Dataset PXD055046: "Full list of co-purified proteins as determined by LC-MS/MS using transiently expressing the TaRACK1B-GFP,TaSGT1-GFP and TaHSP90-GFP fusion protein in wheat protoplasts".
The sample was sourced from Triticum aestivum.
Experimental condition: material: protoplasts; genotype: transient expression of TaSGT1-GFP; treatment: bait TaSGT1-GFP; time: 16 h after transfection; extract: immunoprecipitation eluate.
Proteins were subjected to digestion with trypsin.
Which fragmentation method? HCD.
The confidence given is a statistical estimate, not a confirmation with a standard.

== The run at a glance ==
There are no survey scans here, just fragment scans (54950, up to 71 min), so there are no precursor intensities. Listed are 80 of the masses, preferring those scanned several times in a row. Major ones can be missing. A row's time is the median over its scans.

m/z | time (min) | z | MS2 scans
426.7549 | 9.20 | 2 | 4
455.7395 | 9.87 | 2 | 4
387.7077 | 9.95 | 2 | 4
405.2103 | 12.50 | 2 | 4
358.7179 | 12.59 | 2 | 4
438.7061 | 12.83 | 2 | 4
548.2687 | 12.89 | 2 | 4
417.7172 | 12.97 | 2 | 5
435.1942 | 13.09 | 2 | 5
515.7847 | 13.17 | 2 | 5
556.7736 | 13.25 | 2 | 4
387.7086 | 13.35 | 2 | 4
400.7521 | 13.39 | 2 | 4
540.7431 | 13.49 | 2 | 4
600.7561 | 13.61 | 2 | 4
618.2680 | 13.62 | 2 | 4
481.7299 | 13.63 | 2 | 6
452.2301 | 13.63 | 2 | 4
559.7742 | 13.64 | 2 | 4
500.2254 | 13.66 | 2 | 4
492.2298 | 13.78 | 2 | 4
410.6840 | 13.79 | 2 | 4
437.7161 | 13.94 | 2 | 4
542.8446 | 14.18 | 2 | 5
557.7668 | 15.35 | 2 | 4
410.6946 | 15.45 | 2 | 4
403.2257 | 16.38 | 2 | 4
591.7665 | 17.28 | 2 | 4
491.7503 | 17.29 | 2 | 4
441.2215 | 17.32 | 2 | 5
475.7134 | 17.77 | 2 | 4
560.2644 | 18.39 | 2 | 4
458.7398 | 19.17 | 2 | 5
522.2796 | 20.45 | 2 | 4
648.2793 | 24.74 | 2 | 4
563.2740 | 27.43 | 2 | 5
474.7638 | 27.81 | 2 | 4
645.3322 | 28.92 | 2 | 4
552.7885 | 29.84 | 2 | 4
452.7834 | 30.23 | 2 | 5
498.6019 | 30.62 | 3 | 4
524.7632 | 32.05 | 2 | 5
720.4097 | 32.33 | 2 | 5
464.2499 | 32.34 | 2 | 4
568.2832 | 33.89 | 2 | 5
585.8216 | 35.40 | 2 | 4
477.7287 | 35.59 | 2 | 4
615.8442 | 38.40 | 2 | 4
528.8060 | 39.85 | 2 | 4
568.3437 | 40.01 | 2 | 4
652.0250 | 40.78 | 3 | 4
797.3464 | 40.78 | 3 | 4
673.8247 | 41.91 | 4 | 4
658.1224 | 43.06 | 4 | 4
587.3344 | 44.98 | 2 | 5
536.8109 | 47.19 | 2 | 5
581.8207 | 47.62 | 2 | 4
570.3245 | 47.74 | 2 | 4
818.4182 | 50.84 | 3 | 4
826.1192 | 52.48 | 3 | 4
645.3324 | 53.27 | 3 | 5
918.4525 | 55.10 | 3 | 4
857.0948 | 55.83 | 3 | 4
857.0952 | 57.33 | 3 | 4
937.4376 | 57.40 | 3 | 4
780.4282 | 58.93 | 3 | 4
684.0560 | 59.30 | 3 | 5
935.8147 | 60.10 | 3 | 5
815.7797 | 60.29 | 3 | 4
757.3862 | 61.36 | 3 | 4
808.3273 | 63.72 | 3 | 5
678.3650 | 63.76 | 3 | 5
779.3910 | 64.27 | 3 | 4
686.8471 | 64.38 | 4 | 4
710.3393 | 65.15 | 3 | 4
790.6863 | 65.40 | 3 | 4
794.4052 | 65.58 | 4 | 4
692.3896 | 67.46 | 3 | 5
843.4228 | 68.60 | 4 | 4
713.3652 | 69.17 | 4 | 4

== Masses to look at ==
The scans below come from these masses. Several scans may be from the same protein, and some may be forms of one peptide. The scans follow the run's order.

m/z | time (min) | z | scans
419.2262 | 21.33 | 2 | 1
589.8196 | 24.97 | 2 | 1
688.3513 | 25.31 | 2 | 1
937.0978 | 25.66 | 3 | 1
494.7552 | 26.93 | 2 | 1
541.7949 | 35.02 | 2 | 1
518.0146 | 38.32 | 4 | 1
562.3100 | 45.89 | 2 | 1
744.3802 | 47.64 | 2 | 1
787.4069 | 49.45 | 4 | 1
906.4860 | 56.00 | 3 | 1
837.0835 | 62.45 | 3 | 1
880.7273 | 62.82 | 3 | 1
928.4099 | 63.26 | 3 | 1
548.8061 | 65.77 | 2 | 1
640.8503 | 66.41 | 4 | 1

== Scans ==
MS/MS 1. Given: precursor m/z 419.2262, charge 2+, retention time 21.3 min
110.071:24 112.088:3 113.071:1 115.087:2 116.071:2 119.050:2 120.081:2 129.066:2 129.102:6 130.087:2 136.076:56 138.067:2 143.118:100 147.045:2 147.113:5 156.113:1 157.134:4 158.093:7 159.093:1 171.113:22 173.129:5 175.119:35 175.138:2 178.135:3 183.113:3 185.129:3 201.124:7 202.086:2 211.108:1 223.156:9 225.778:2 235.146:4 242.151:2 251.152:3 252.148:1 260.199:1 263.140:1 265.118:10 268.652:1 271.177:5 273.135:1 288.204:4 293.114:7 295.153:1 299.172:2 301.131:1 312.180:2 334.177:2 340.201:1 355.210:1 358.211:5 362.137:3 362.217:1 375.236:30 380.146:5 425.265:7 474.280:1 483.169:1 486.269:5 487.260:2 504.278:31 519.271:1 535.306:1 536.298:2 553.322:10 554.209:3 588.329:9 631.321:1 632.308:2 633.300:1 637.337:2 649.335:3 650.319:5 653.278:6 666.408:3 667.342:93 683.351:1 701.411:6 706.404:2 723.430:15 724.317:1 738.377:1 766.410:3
Suggested sequence: AVYESLR (95%)
Ion assignments:
a2: 143.118
y5: 667.342
imm Y: 136.076
y1: 175.119
y4: 504.278
y3: 375.236
b2: 171.113
internal YE-CO: 265.118
internal YE: 293.114
y1-NH3: 158.093
internal SL: 201.124
y3-NH3: 358.211
y2-NH3: 271.177
internal SL-CO: 173.129
y5-NH3: 650.319
y4-H2O: 486.269
internal YES: 380.146
y2: 288.204
internal VY-CO: 235.146
y6: 766.410
imm R-NH3: 112.088
internal YES-H2O: 362.137
internal SL-H2O: 183.113
y5-H2O: 649.335
b3: 334.177
internal VY: 263.140

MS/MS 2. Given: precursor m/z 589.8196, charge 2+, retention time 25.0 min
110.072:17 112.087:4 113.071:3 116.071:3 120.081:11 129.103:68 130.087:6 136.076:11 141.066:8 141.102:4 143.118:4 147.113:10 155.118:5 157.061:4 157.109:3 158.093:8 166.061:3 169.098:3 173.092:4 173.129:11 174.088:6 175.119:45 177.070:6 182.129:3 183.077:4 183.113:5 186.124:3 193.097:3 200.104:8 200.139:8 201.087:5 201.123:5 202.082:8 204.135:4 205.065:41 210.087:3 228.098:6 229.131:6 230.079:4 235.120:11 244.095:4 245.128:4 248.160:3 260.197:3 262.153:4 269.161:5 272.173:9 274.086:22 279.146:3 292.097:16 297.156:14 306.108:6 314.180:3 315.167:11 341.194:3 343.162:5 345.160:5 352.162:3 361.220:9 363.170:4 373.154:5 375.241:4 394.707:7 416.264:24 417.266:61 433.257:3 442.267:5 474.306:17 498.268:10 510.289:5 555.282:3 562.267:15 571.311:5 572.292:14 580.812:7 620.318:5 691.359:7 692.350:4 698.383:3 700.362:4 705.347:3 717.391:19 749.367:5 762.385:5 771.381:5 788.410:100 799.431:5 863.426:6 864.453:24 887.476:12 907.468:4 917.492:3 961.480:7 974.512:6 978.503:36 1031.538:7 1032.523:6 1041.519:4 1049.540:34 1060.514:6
Suggested sequence: KANFQDVLSR selected as M+1 (99%)
Ion assignments:
y1: 175.119
y8: 978.503
y9: 1049.540
y7: 864.453
y6: 717.391
y4: 474.306
b5-NH3: 572.292
b3-NH3: 297.156
imm F: 120.081
y1-NH3: 158.093
b2: 200.139
precursor-NH3^2+: 580.812
y8-NH3: 961.480
y9-H2O: 1031.538
y9-NH3: 1032.523
b2-NH3: 183.113
internal QDV: 343.162
y5-H2O: 571.311
imm R-NH3: 112.087
y2-NH3: 245.128
y6-NH3: 700.362
y3: 375.241
y2: 262.153
b2-H2O: 182.129
y1-H2O: 157.109
b3: 314.180

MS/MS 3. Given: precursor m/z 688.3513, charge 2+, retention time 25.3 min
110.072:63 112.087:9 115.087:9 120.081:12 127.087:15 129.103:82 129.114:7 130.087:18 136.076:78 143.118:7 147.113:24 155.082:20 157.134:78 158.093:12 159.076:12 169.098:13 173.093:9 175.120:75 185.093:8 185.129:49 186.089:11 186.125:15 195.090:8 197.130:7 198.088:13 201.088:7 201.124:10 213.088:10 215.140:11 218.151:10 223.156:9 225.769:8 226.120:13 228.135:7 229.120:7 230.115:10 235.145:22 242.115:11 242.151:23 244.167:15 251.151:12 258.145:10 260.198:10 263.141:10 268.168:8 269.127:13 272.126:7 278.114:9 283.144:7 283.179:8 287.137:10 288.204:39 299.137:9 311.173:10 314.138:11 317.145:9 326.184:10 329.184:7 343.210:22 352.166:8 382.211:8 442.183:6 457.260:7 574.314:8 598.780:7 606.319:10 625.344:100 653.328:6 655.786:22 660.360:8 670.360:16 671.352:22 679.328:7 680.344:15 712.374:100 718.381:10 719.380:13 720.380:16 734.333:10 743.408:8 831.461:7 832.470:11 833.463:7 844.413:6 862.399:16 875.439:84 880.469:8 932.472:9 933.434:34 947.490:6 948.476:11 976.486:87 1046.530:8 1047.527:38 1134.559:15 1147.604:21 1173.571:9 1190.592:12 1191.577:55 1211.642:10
Suggested sequence: ALGSATYSPANPAR (99%)
Ion assignments:
y6: 625.344
y7: 712.374
y9: 976.486
y8: 875.439
imm Y: 136.076
a2: 157.134
y1: 175.120
y12: 1191.577
b2: 185.129
y10: 1047.527
b3: 242.151
y3: 343.210
internal AT-H2O: 155.082
y11: 1134.559
internal PA: 169.098
y1-NH3: 158.093
internal SA: 159.076
internal AN: 186.089
internal LGS: 258.145
b4-H2O: 311.173
y3-NH3: 326.184
imm R-NH3: 112.087
internal AT: 173.093
internal GSAT: 317.145
y12-H2O: 1173.571
internal SP: 185.093
b5-H2O: 382.211
b4: 329.184
imm R: 129.114

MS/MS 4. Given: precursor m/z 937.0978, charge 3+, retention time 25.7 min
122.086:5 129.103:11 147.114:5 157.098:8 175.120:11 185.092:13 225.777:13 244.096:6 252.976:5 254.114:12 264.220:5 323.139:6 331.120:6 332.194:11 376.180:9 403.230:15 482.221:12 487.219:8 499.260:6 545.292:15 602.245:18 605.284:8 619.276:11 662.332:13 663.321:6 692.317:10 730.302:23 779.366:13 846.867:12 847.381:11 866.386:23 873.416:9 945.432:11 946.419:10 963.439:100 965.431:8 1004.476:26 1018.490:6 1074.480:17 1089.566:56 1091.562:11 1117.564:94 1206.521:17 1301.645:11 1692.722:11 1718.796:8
Suggested sequence: VGADRYPSTGLPSSSQDQPSSSSDANAK (99%)
Ion assignments:
y10: 963.439
b11: 1117.564
a11: 1089.566
b10: 1004.476
y9: 866.386
internal PSSSQD: 602.245
y22^2+: 1074.480
y12: 1206.521
y4: 403.230
b6: 662.332
internal PS: 185.092
y8: 779.366
y10^2+: 482.221
y17^2+: 846.867
y3: 332.194
a2: 129.103
y10-H2O: 945.432
b13: 1301.645
y17: 1692.722
y7: 692.317
y10-NH3: 946.419
b2: 157.098
y6: 605.284
b17: 1718.796
b5: 499.260
y1: 147.114

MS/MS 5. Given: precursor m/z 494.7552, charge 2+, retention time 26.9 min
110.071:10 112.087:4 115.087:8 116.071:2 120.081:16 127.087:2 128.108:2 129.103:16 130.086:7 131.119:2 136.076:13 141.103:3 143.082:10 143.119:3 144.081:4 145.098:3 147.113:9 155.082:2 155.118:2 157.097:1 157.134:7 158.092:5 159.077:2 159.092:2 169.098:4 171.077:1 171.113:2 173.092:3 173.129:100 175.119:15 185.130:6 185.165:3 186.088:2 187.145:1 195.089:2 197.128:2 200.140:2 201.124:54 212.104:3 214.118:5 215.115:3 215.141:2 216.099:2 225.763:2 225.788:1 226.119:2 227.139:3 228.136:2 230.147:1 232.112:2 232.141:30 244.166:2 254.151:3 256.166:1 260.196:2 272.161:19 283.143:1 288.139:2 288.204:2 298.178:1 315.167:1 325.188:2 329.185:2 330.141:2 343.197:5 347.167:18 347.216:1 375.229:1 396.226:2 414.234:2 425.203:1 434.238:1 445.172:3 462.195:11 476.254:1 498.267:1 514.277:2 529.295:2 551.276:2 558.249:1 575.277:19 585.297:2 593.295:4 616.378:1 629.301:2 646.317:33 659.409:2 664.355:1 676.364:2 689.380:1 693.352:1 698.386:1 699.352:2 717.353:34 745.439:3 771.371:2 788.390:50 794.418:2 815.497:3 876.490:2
Suggested sequence: SLAAAIDDGR (99%)
Ion assignments:
a2: 173.129
b2: 201.124
y8: 788.390
y7: 717.353
y6: 646.317
y2: 232.141
b3: 272.161
y5: 575.277
y3: 347.167
y1: 175.119
y4: 462.195
internal AA: 143.082
internal AA-CO: 115.087
internal LA-CO: 157.134
internal LA: 185.130
internal AAA: 214.118
y1-NH3: 158.092
b4: 343.197
imm R-NH3: 112.087
b3-H2O: 254.151
y2-NH3: 215.115
y4-NH3: 445.172
y8-NH3: 771.371
y5^2+: 288.139
b5-H2O: 396.226
a3: 244.166
y3-NH3: 330.141
b4-H2O: 325.188
b5: 414.234
y5-NH3: 558.249
internal LAA: 256.166

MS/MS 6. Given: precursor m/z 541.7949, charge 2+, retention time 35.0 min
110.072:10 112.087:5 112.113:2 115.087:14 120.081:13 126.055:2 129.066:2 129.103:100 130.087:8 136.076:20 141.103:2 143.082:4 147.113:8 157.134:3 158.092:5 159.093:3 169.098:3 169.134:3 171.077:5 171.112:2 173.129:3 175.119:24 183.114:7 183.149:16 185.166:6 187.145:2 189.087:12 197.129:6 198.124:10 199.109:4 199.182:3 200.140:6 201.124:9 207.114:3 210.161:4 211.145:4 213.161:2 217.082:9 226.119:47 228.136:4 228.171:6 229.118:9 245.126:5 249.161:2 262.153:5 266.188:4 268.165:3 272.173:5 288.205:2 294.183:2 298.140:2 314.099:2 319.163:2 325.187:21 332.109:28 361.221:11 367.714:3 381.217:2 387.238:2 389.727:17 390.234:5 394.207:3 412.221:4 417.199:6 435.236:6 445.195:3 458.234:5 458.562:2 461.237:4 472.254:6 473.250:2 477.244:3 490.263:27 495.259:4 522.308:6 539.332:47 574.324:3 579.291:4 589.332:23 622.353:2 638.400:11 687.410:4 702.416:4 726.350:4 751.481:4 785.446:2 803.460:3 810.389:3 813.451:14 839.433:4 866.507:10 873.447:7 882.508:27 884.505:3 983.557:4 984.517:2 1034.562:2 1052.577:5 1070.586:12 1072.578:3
Suggested sequence: SEDIVPGPIR (90%)
Ion assignments:
y5: 539.332
b3: 332.109
y1: 175.119
a2: 189.087
y6: 638.400
y8: 866.507
b2: 217.082
a4: 417.199
y5-NH3: 522.308
y1-NH3: 158.092
imm R-NH3: 112.087
y7: 751.481
b4: 445.195
b3-H2O: 314.099
y2: 288.205

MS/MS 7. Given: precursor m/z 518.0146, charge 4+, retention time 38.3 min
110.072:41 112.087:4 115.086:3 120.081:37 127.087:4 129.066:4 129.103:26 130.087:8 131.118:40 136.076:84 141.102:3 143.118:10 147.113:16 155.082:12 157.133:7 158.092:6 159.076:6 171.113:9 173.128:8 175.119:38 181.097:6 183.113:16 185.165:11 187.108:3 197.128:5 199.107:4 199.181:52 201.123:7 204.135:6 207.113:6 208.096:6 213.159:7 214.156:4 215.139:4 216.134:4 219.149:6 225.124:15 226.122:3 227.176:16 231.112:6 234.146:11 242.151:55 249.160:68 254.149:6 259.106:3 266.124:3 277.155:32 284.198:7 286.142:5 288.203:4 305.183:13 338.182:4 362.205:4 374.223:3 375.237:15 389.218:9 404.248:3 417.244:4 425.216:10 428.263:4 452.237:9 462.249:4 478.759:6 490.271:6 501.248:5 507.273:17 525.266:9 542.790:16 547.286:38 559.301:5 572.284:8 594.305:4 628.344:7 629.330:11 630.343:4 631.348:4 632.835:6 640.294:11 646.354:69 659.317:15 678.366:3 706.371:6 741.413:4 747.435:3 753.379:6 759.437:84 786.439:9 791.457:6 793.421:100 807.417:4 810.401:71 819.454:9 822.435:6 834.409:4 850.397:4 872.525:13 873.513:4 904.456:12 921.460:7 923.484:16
Suggested sequence: RGTIMFLHGAPTQSFSYR (98%)
Ion assignments:
imm Y: 136.076
imm H: 110.072
y1: 175.119
imm F: 120.081
b9^2+: 507.273
b10^2+: 542.790
y5: 659.317
y3: 425.216
b7: 819.454
y4: 572.284
b12-H2O^2+: 632.835
b8^2+: 478.759
a7: 791.457
b6: 706.371
b3^2+: 158.092
b5: 559.301
b4: 428.263
imm R-NH3: 112.087
y2: 338.182
internal HGA: 266.124
Likely co-fragmented peptide: LLGLDYQSK (2+, m/z 518.79): y1 147.113, b2 227.176, y2 234.146, b3 284.198, y3 362.205, y4 525.266, y5 640.294, y6 753.379, y7 810.401, y8 923.484

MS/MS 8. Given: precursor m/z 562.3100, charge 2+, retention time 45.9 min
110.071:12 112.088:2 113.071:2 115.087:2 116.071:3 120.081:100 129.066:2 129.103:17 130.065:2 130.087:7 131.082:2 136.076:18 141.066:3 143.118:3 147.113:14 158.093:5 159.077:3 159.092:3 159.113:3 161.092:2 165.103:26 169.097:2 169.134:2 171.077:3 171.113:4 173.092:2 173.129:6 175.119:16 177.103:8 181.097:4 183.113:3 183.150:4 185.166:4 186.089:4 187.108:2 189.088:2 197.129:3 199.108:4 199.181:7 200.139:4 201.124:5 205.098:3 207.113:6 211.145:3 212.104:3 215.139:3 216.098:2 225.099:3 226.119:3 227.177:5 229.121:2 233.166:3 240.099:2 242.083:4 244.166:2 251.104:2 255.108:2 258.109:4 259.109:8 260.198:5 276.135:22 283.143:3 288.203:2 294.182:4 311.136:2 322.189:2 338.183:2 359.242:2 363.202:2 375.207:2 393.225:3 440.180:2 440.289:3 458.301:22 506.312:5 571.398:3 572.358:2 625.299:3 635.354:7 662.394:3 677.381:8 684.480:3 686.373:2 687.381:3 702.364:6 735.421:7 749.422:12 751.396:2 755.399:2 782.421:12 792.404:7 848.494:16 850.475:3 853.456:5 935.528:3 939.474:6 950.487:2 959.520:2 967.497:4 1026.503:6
Suggested sequence: STSIYNLLGR (98%)
Ion assignments:
y4: 458.301
imm Y: 136.076
y7: 848.494
y1: 175.119
y6: 735.421
y1-NH3: 158.093
b3-H2O: 258.109
y8: 935.528
b2-H2O: 171.077
y5: 572.358
b2: 189.088
a2: 161.092
imm R-NH3: 112.088

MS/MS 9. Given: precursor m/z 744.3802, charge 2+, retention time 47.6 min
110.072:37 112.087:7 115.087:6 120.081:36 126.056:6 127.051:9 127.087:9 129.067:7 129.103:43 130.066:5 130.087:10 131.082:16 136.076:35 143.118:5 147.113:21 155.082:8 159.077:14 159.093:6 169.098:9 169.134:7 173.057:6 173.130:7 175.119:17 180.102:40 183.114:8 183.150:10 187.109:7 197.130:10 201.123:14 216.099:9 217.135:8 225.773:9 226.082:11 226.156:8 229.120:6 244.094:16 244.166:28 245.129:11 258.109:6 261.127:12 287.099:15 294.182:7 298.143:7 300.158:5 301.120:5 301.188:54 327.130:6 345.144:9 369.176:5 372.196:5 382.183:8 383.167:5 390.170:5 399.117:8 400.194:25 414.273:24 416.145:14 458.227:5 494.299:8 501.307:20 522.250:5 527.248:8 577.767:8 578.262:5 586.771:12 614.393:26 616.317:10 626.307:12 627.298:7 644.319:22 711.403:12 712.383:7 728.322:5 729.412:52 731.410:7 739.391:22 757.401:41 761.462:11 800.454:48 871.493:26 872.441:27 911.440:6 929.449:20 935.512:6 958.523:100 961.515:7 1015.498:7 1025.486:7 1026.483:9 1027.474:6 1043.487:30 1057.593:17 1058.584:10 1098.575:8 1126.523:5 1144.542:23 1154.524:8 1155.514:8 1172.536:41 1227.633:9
Suggested sequence: LM[Oxidation]EYSSPAVSLFK (90%)
Ion assignments:
y1-H2O: 129.103
imm F: 120.081
imm Y: 136.076
y1: 147.113
b2: 261.127
y7: 761.462
b2-CH4SO: 197.130
y1-NH3: 130.087
y11: 1227.633
y4: 494.299
y10: 1098.575
precursor-CH4SO^2+: 712.383
y2: 294.182
y9: 935.512
b3: 390.170

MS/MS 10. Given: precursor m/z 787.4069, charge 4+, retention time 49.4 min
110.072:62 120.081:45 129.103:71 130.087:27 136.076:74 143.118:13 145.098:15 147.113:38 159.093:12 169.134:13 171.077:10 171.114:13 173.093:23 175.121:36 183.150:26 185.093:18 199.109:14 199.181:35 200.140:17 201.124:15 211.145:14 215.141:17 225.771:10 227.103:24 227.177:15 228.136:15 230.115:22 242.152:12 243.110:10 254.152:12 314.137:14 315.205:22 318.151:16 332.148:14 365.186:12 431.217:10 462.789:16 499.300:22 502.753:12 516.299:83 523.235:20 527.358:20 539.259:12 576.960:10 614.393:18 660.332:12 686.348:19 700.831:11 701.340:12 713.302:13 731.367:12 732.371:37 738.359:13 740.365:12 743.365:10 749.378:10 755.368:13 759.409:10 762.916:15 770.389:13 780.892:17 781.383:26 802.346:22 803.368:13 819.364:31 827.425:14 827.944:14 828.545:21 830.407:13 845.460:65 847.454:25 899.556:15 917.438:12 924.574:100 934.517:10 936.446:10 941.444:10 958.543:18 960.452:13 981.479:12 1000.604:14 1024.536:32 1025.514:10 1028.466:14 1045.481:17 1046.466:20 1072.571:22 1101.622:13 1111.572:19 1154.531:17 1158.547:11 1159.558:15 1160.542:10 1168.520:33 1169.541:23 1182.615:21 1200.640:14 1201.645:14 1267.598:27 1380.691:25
Suggested sequence: unassigned

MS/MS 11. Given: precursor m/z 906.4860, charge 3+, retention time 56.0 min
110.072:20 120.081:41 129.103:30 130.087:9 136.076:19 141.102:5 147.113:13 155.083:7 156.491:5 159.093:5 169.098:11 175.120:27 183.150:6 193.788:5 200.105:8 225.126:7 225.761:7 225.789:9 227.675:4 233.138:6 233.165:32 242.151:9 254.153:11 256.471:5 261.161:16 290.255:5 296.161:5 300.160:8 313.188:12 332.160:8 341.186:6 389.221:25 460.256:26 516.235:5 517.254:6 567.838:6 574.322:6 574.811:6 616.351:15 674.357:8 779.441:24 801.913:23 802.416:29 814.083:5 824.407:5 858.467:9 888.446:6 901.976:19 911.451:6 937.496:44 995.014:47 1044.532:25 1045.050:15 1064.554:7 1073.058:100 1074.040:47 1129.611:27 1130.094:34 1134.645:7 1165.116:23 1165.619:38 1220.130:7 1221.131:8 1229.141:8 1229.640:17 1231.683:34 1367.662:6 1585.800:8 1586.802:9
Suggested sequence: FIQALGVDASLPASAERPDAYSALVR (90%)
Ion assignments:
y21^2+: 1073.058
y19^2+: 995.014
y18^2+: 937.496
imm F: 120.081
y23^2+ 13C: 1165.619
a2: 233.165
y15^2+ 13C: 802.416
y1: 175.120
y22^2+: 1129.611
b4: 460.256
b3: 389.221
y20^2+: 1044.532
y7: 779.441
y15^2+: 801.913
y23^2+: 1165.116
y17^2+: 901.976
imm Y: 136.076
y24^2+ 13C: 1229.640
b2: 261.161
internal IQA: 313.188
internal PA: 169.098
y15-NH3 13C: 1586.802
internal IQ: 242.151
y16^2+: 858.467
internal QA: 200.105
y24^2+: 1229.141
y12^2+: 674.357
y15-NH3: 1585.800
y21-NH3^2+: 1064.554
y24-H2O^2+: 1220.130
y10^2+: 574.322
internal PA-CO: 141.102

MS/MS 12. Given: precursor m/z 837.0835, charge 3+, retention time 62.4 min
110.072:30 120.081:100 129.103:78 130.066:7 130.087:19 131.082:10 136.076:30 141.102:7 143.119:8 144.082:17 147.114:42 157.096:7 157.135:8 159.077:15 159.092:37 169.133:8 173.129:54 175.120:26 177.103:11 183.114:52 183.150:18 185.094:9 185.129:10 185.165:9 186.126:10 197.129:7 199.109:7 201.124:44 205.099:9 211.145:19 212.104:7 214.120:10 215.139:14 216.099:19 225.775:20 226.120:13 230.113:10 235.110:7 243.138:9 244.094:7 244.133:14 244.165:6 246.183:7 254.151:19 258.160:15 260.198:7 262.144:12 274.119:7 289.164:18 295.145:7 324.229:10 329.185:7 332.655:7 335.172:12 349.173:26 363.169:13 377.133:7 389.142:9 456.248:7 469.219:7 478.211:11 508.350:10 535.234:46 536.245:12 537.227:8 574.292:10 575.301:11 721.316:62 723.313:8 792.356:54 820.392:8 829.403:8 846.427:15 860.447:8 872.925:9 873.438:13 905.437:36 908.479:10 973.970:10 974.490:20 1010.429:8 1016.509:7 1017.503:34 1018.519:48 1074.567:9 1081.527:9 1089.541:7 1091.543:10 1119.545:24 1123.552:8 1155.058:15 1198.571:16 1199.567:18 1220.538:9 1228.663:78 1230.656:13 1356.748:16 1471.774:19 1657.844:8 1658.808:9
Suggested sequence: ISAGFSSDSWDKPILLAWGESDK (99%)
Ion assignments:
imm F: 120.081
y11: 1228.663
y1-H2O: 129.103
y6: 721.316
y7: 792.356
a2: 173.129
b2-H2O: 183.114
y9: 1018.519
y5: 535.234
b2: 201.124
y1: 147.114
imm W: 159.092
y8: 905.437
y18^2+: 1017.503
y3: 349.173
y20^2+: 1119.545
y1-NH3: 130.087
b3-H2O: 254.151
internal SAG: 216.099
internal PI: 211.145
y13: 1471.774
internal PI-CO: 183.150
y22^2+: 1198.571
y12: 1356.748
internal SA: 159.077
y21^2+: 1155.058
y2-H2O: 244.133
internal SAGF: 363.169
y2: 262.144
y4: 478.211
internal GF-CO: 177.103
internal SA-CO: 131.082
y17^2+: 973.970
internal LA: 185.129
internal PILLA: 508.350
internal PIL: 324.229
internal GF: 205.099
y14: 1657.844
internal LA-CO: 157.135
b4: 329.185
b19^2+: 1016.509
internal SW: 274.119
internal SSDS: 377.133
a3: 244.165

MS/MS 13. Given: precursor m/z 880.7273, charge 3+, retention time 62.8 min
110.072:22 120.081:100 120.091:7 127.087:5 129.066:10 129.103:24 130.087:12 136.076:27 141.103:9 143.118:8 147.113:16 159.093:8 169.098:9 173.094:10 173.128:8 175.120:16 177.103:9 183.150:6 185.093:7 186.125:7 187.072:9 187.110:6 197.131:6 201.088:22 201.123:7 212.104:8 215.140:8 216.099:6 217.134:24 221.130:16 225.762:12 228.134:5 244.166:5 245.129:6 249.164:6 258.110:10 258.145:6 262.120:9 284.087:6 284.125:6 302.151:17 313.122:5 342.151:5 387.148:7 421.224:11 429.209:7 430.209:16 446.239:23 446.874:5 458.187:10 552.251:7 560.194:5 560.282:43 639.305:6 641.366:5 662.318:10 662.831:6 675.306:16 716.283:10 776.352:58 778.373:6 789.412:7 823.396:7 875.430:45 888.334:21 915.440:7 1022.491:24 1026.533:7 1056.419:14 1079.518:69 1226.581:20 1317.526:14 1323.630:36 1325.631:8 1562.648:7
Suggested sequence: AEAGEEEGDPAFNPFGFVTDNPSSR (90%)
Ion assignments:
imm F: 120.081
y10: 1079.518
y7: 776.352
y8: 875.430
y5: 560.282
y12: 1323.630
y9: 1022.491
y4: 446.239
b2: 201.088
b9: 888.334
y11: 1226.581
internal PFG: 302.151
y6: 675.306
y1: 175.120
internal PAFN: 430.209
b13: 1317.526
b11: 1056.419
a2: 173.094
internal EAG: 258.110
b7: 716.283
b5: 458.187
y12^2+: 662.318
internal AG: 129.066
internal GE: 187.072
internal PA-CO: 141.103
internal PA: 169.098
internal FN: 262.120
internal VT-CO: 173.128
internal NP: 212.104
y4-NH3: 429.209
internal PS: 185.093
internal VT: 201.123
internal DPA: 284.125
y2-NH3: 245.129

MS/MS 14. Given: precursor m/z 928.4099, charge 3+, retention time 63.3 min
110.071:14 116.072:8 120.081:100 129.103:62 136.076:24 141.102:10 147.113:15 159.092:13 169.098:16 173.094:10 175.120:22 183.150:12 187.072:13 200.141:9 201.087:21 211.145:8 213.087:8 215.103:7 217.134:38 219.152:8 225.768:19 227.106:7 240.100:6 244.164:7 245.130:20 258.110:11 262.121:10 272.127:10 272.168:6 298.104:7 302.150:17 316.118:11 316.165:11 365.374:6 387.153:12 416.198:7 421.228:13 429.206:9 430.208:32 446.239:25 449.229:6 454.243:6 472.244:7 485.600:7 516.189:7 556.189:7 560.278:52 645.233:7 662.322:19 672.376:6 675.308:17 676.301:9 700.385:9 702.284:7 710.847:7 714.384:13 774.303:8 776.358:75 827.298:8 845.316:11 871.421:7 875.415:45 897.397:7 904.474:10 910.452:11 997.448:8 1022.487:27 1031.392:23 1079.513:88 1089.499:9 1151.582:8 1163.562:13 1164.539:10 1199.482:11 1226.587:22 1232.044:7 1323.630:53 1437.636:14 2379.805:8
Suggested sequence: AEAGEEEEGEPAFNPFGFVTDNPSSR (99%)
Ion assignments:
imm F: 120.081
y10: 1079.513
y7: 776.358
y12: 1323.630
y5: 560.278
y8: 875.415
internal PF-CO: 217.134
internal PAFN: 430.208
y9: 1022.487
y4: 446.239
b10: 1031.392
y1: 175.120
y11: 1226.587
b2: 201.087
internal PF: 245.130
y12^2+: 662.322
y6: 675.308
internal PFG: 302.150
internal PA: 169.098
internal GE: 187.072
internal EAGE: 387.153
internal EAG: 258.110
internal PAF: 316.165
internal GEE: 316.118
b8: 845.316
b12: 1199.482
internal FN: 262.121
b3: 272.127
a2: 173.094
internal PA-CO: 141.102
y4-NH3: 429.206
b8-H2O: 827.298
internal GEE-H2O: 298.104
internal EAG-H2O: 240.100

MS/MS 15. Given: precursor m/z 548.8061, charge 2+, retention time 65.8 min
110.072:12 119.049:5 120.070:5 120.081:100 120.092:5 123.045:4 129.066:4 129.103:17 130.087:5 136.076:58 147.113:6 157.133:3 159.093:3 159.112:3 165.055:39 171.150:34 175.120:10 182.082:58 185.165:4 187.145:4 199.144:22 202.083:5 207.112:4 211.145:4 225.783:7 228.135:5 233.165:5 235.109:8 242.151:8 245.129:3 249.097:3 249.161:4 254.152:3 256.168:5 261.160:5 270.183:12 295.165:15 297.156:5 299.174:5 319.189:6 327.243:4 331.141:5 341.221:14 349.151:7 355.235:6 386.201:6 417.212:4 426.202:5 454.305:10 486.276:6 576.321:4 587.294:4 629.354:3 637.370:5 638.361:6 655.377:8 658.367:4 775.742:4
Suggested sequence: VVAALNSFLY (99%)
Ion assignments:
imm F: 120.081
imm Y: 136.076
y1: 182.082
a2: 171.150
b2: 199.144
y2: 295.165
b4: 341.221
b3: 270.183
b5: 454.305
b7: 655.377
internal SF: 235.109
internal VAA: 242.151
internal NSF: 349.151
internal VAAL: 355.235
b7-NH3: 638.361
internal FL: 261.160
internal ALN: 299.174
internal LN: 228.135
b7-H2O: 637.370
internal AAL: 256.168
internal NS: 202.083
internal FL-CO: 233.165
internal NSF-H2O: 331.141
internal SF-CO: 207.112

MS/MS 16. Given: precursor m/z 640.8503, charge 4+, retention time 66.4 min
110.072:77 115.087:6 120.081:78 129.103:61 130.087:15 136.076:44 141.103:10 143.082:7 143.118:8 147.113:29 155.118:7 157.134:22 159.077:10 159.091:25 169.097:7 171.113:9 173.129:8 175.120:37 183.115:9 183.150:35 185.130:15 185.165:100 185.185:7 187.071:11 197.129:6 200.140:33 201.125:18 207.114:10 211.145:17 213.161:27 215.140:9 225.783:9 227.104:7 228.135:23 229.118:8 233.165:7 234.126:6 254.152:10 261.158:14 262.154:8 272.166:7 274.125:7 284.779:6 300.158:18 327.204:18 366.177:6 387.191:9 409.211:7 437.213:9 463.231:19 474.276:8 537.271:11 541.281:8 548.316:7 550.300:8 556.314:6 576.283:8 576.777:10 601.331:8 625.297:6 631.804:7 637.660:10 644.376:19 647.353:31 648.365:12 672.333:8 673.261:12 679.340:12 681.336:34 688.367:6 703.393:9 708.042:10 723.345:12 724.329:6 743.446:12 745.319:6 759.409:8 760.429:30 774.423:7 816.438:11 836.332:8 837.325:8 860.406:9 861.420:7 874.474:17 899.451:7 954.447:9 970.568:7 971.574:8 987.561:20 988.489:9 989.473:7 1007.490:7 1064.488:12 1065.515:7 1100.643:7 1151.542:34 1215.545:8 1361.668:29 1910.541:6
Suggested sequence: VINIPLHDIAIPLSGFHWEFNK (99%)
Ion assignments:
a2: 185.165
imm F: 120.081
imm H: 110.072
y1-H2O: 129.103
y11^2+: 681.336
y9: 1151.542
internal PLHDIA: 647.353
y11: 1361.668
y1: 147.113
b2: 213.161
imm W: 159.091
internal PLHD: 463.231
b3: 327.204
internal DIA: 300.158
y1-NH3: 130.087
y2: 261.158
y8: 1064.488
y5: 723.345
y4: 537.271
y16^3+: 637.660
internal HDIA: 437.213
y6: 860.406
y11-H2O^2+: 672.333
y7: 1007.490
y7-H2O: 989.473
internal LHD: 366.177

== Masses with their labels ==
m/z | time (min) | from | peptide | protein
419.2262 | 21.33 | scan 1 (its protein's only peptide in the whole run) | AVYESLR | AAA+ ATPase domain-containing protein (A0A9R1FSR8) (rests on one peptide)
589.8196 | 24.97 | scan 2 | KANFQDVLSR selected as M+1 | AB hydrolase-1 domain-containing protein (A0A9R1EZ25)
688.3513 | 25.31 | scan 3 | ALGSATYSPANPAR | HECT-type E3 ubiquitin transferase (A0A3B6KDR3)
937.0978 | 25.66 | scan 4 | VGADRYPSTGLPSSSQDQPSSSSDANAK | HECT-type E3 ubiquitin transferase (A0A3B6KDR3)
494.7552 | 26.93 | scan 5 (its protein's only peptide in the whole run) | SLAAAIDDGR | DUF1995 domain-containing protein (A0A9R1I596) (rests on one peptide)
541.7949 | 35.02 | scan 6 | SEDIVPGPIR | HECT-type E3 ubiquitin transferase (A0A3B6KDR3)
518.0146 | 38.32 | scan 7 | RGTIMFLHGAPTQSFSYR | AB hydrolase-1 domain-containing protein (A0A9R1EZ25)
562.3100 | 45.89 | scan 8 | STSIYNLLGR | HECT-type E3 ubiquitin transferase (A0A3B6KDR3)
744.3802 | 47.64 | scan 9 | LM[Oxidation]EYSSPAVSLFK | HECT-type E3 ubiquitin transferase (A0A3B6KDR3)
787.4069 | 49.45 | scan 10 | not assigned | -
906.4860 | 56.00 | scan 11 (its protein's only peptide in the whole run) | FIQALGVDASLPASAERPDAYSALVR | Thioesterase domain-containing protein (A0A3B6CD54) (rests on one peptide)
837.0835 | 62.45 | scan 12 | ISAGFSSDSWDKPILLAWGESDK | AB hydrolase-1 domain-containing protein (A0A9R1EZ25) (or a close relative)
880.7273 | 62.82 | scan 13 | AEAGEEEGDPAFNPFGFVTDNPSSR | AB hydrolase-1 domain-containing protein (A0A9R1EZ25)
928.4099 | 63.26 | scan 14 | AEAGEEEEGEPAFNPFGFVTDNPSSR | a variant or close relative of AB hydrolase-1 domain-containing protein (A0A9R1EZ25)
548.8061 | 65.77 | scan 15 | VVAALNSFLY | AB hydrolase-1 domain-containing protein (A0A9R1EZ25)
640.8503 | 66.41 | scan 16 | VINIPLHDIAIPLSGFHWEFNK | HECT-type E3 ubiquitin transferase (A0A3B6KDR3)

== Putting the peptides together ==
- Scans 2, 7, 12, 13, 14 and 15: 6 peptides of AB hydrolase-1 domain-containing protein (CFC21_032329, A0A9R1EZ25) or of its close relatives.
- Scans 3, 4, 6, 8, 9 and 16: 6 peptides of HECT-type E3 ubiquitin transferase (LOC123102925, A0A3B6KDR3). These scans cover residues 48-69, 356-365, 482-494, 548-561, 993-1020 and 2253-2262 of its 3632 residues.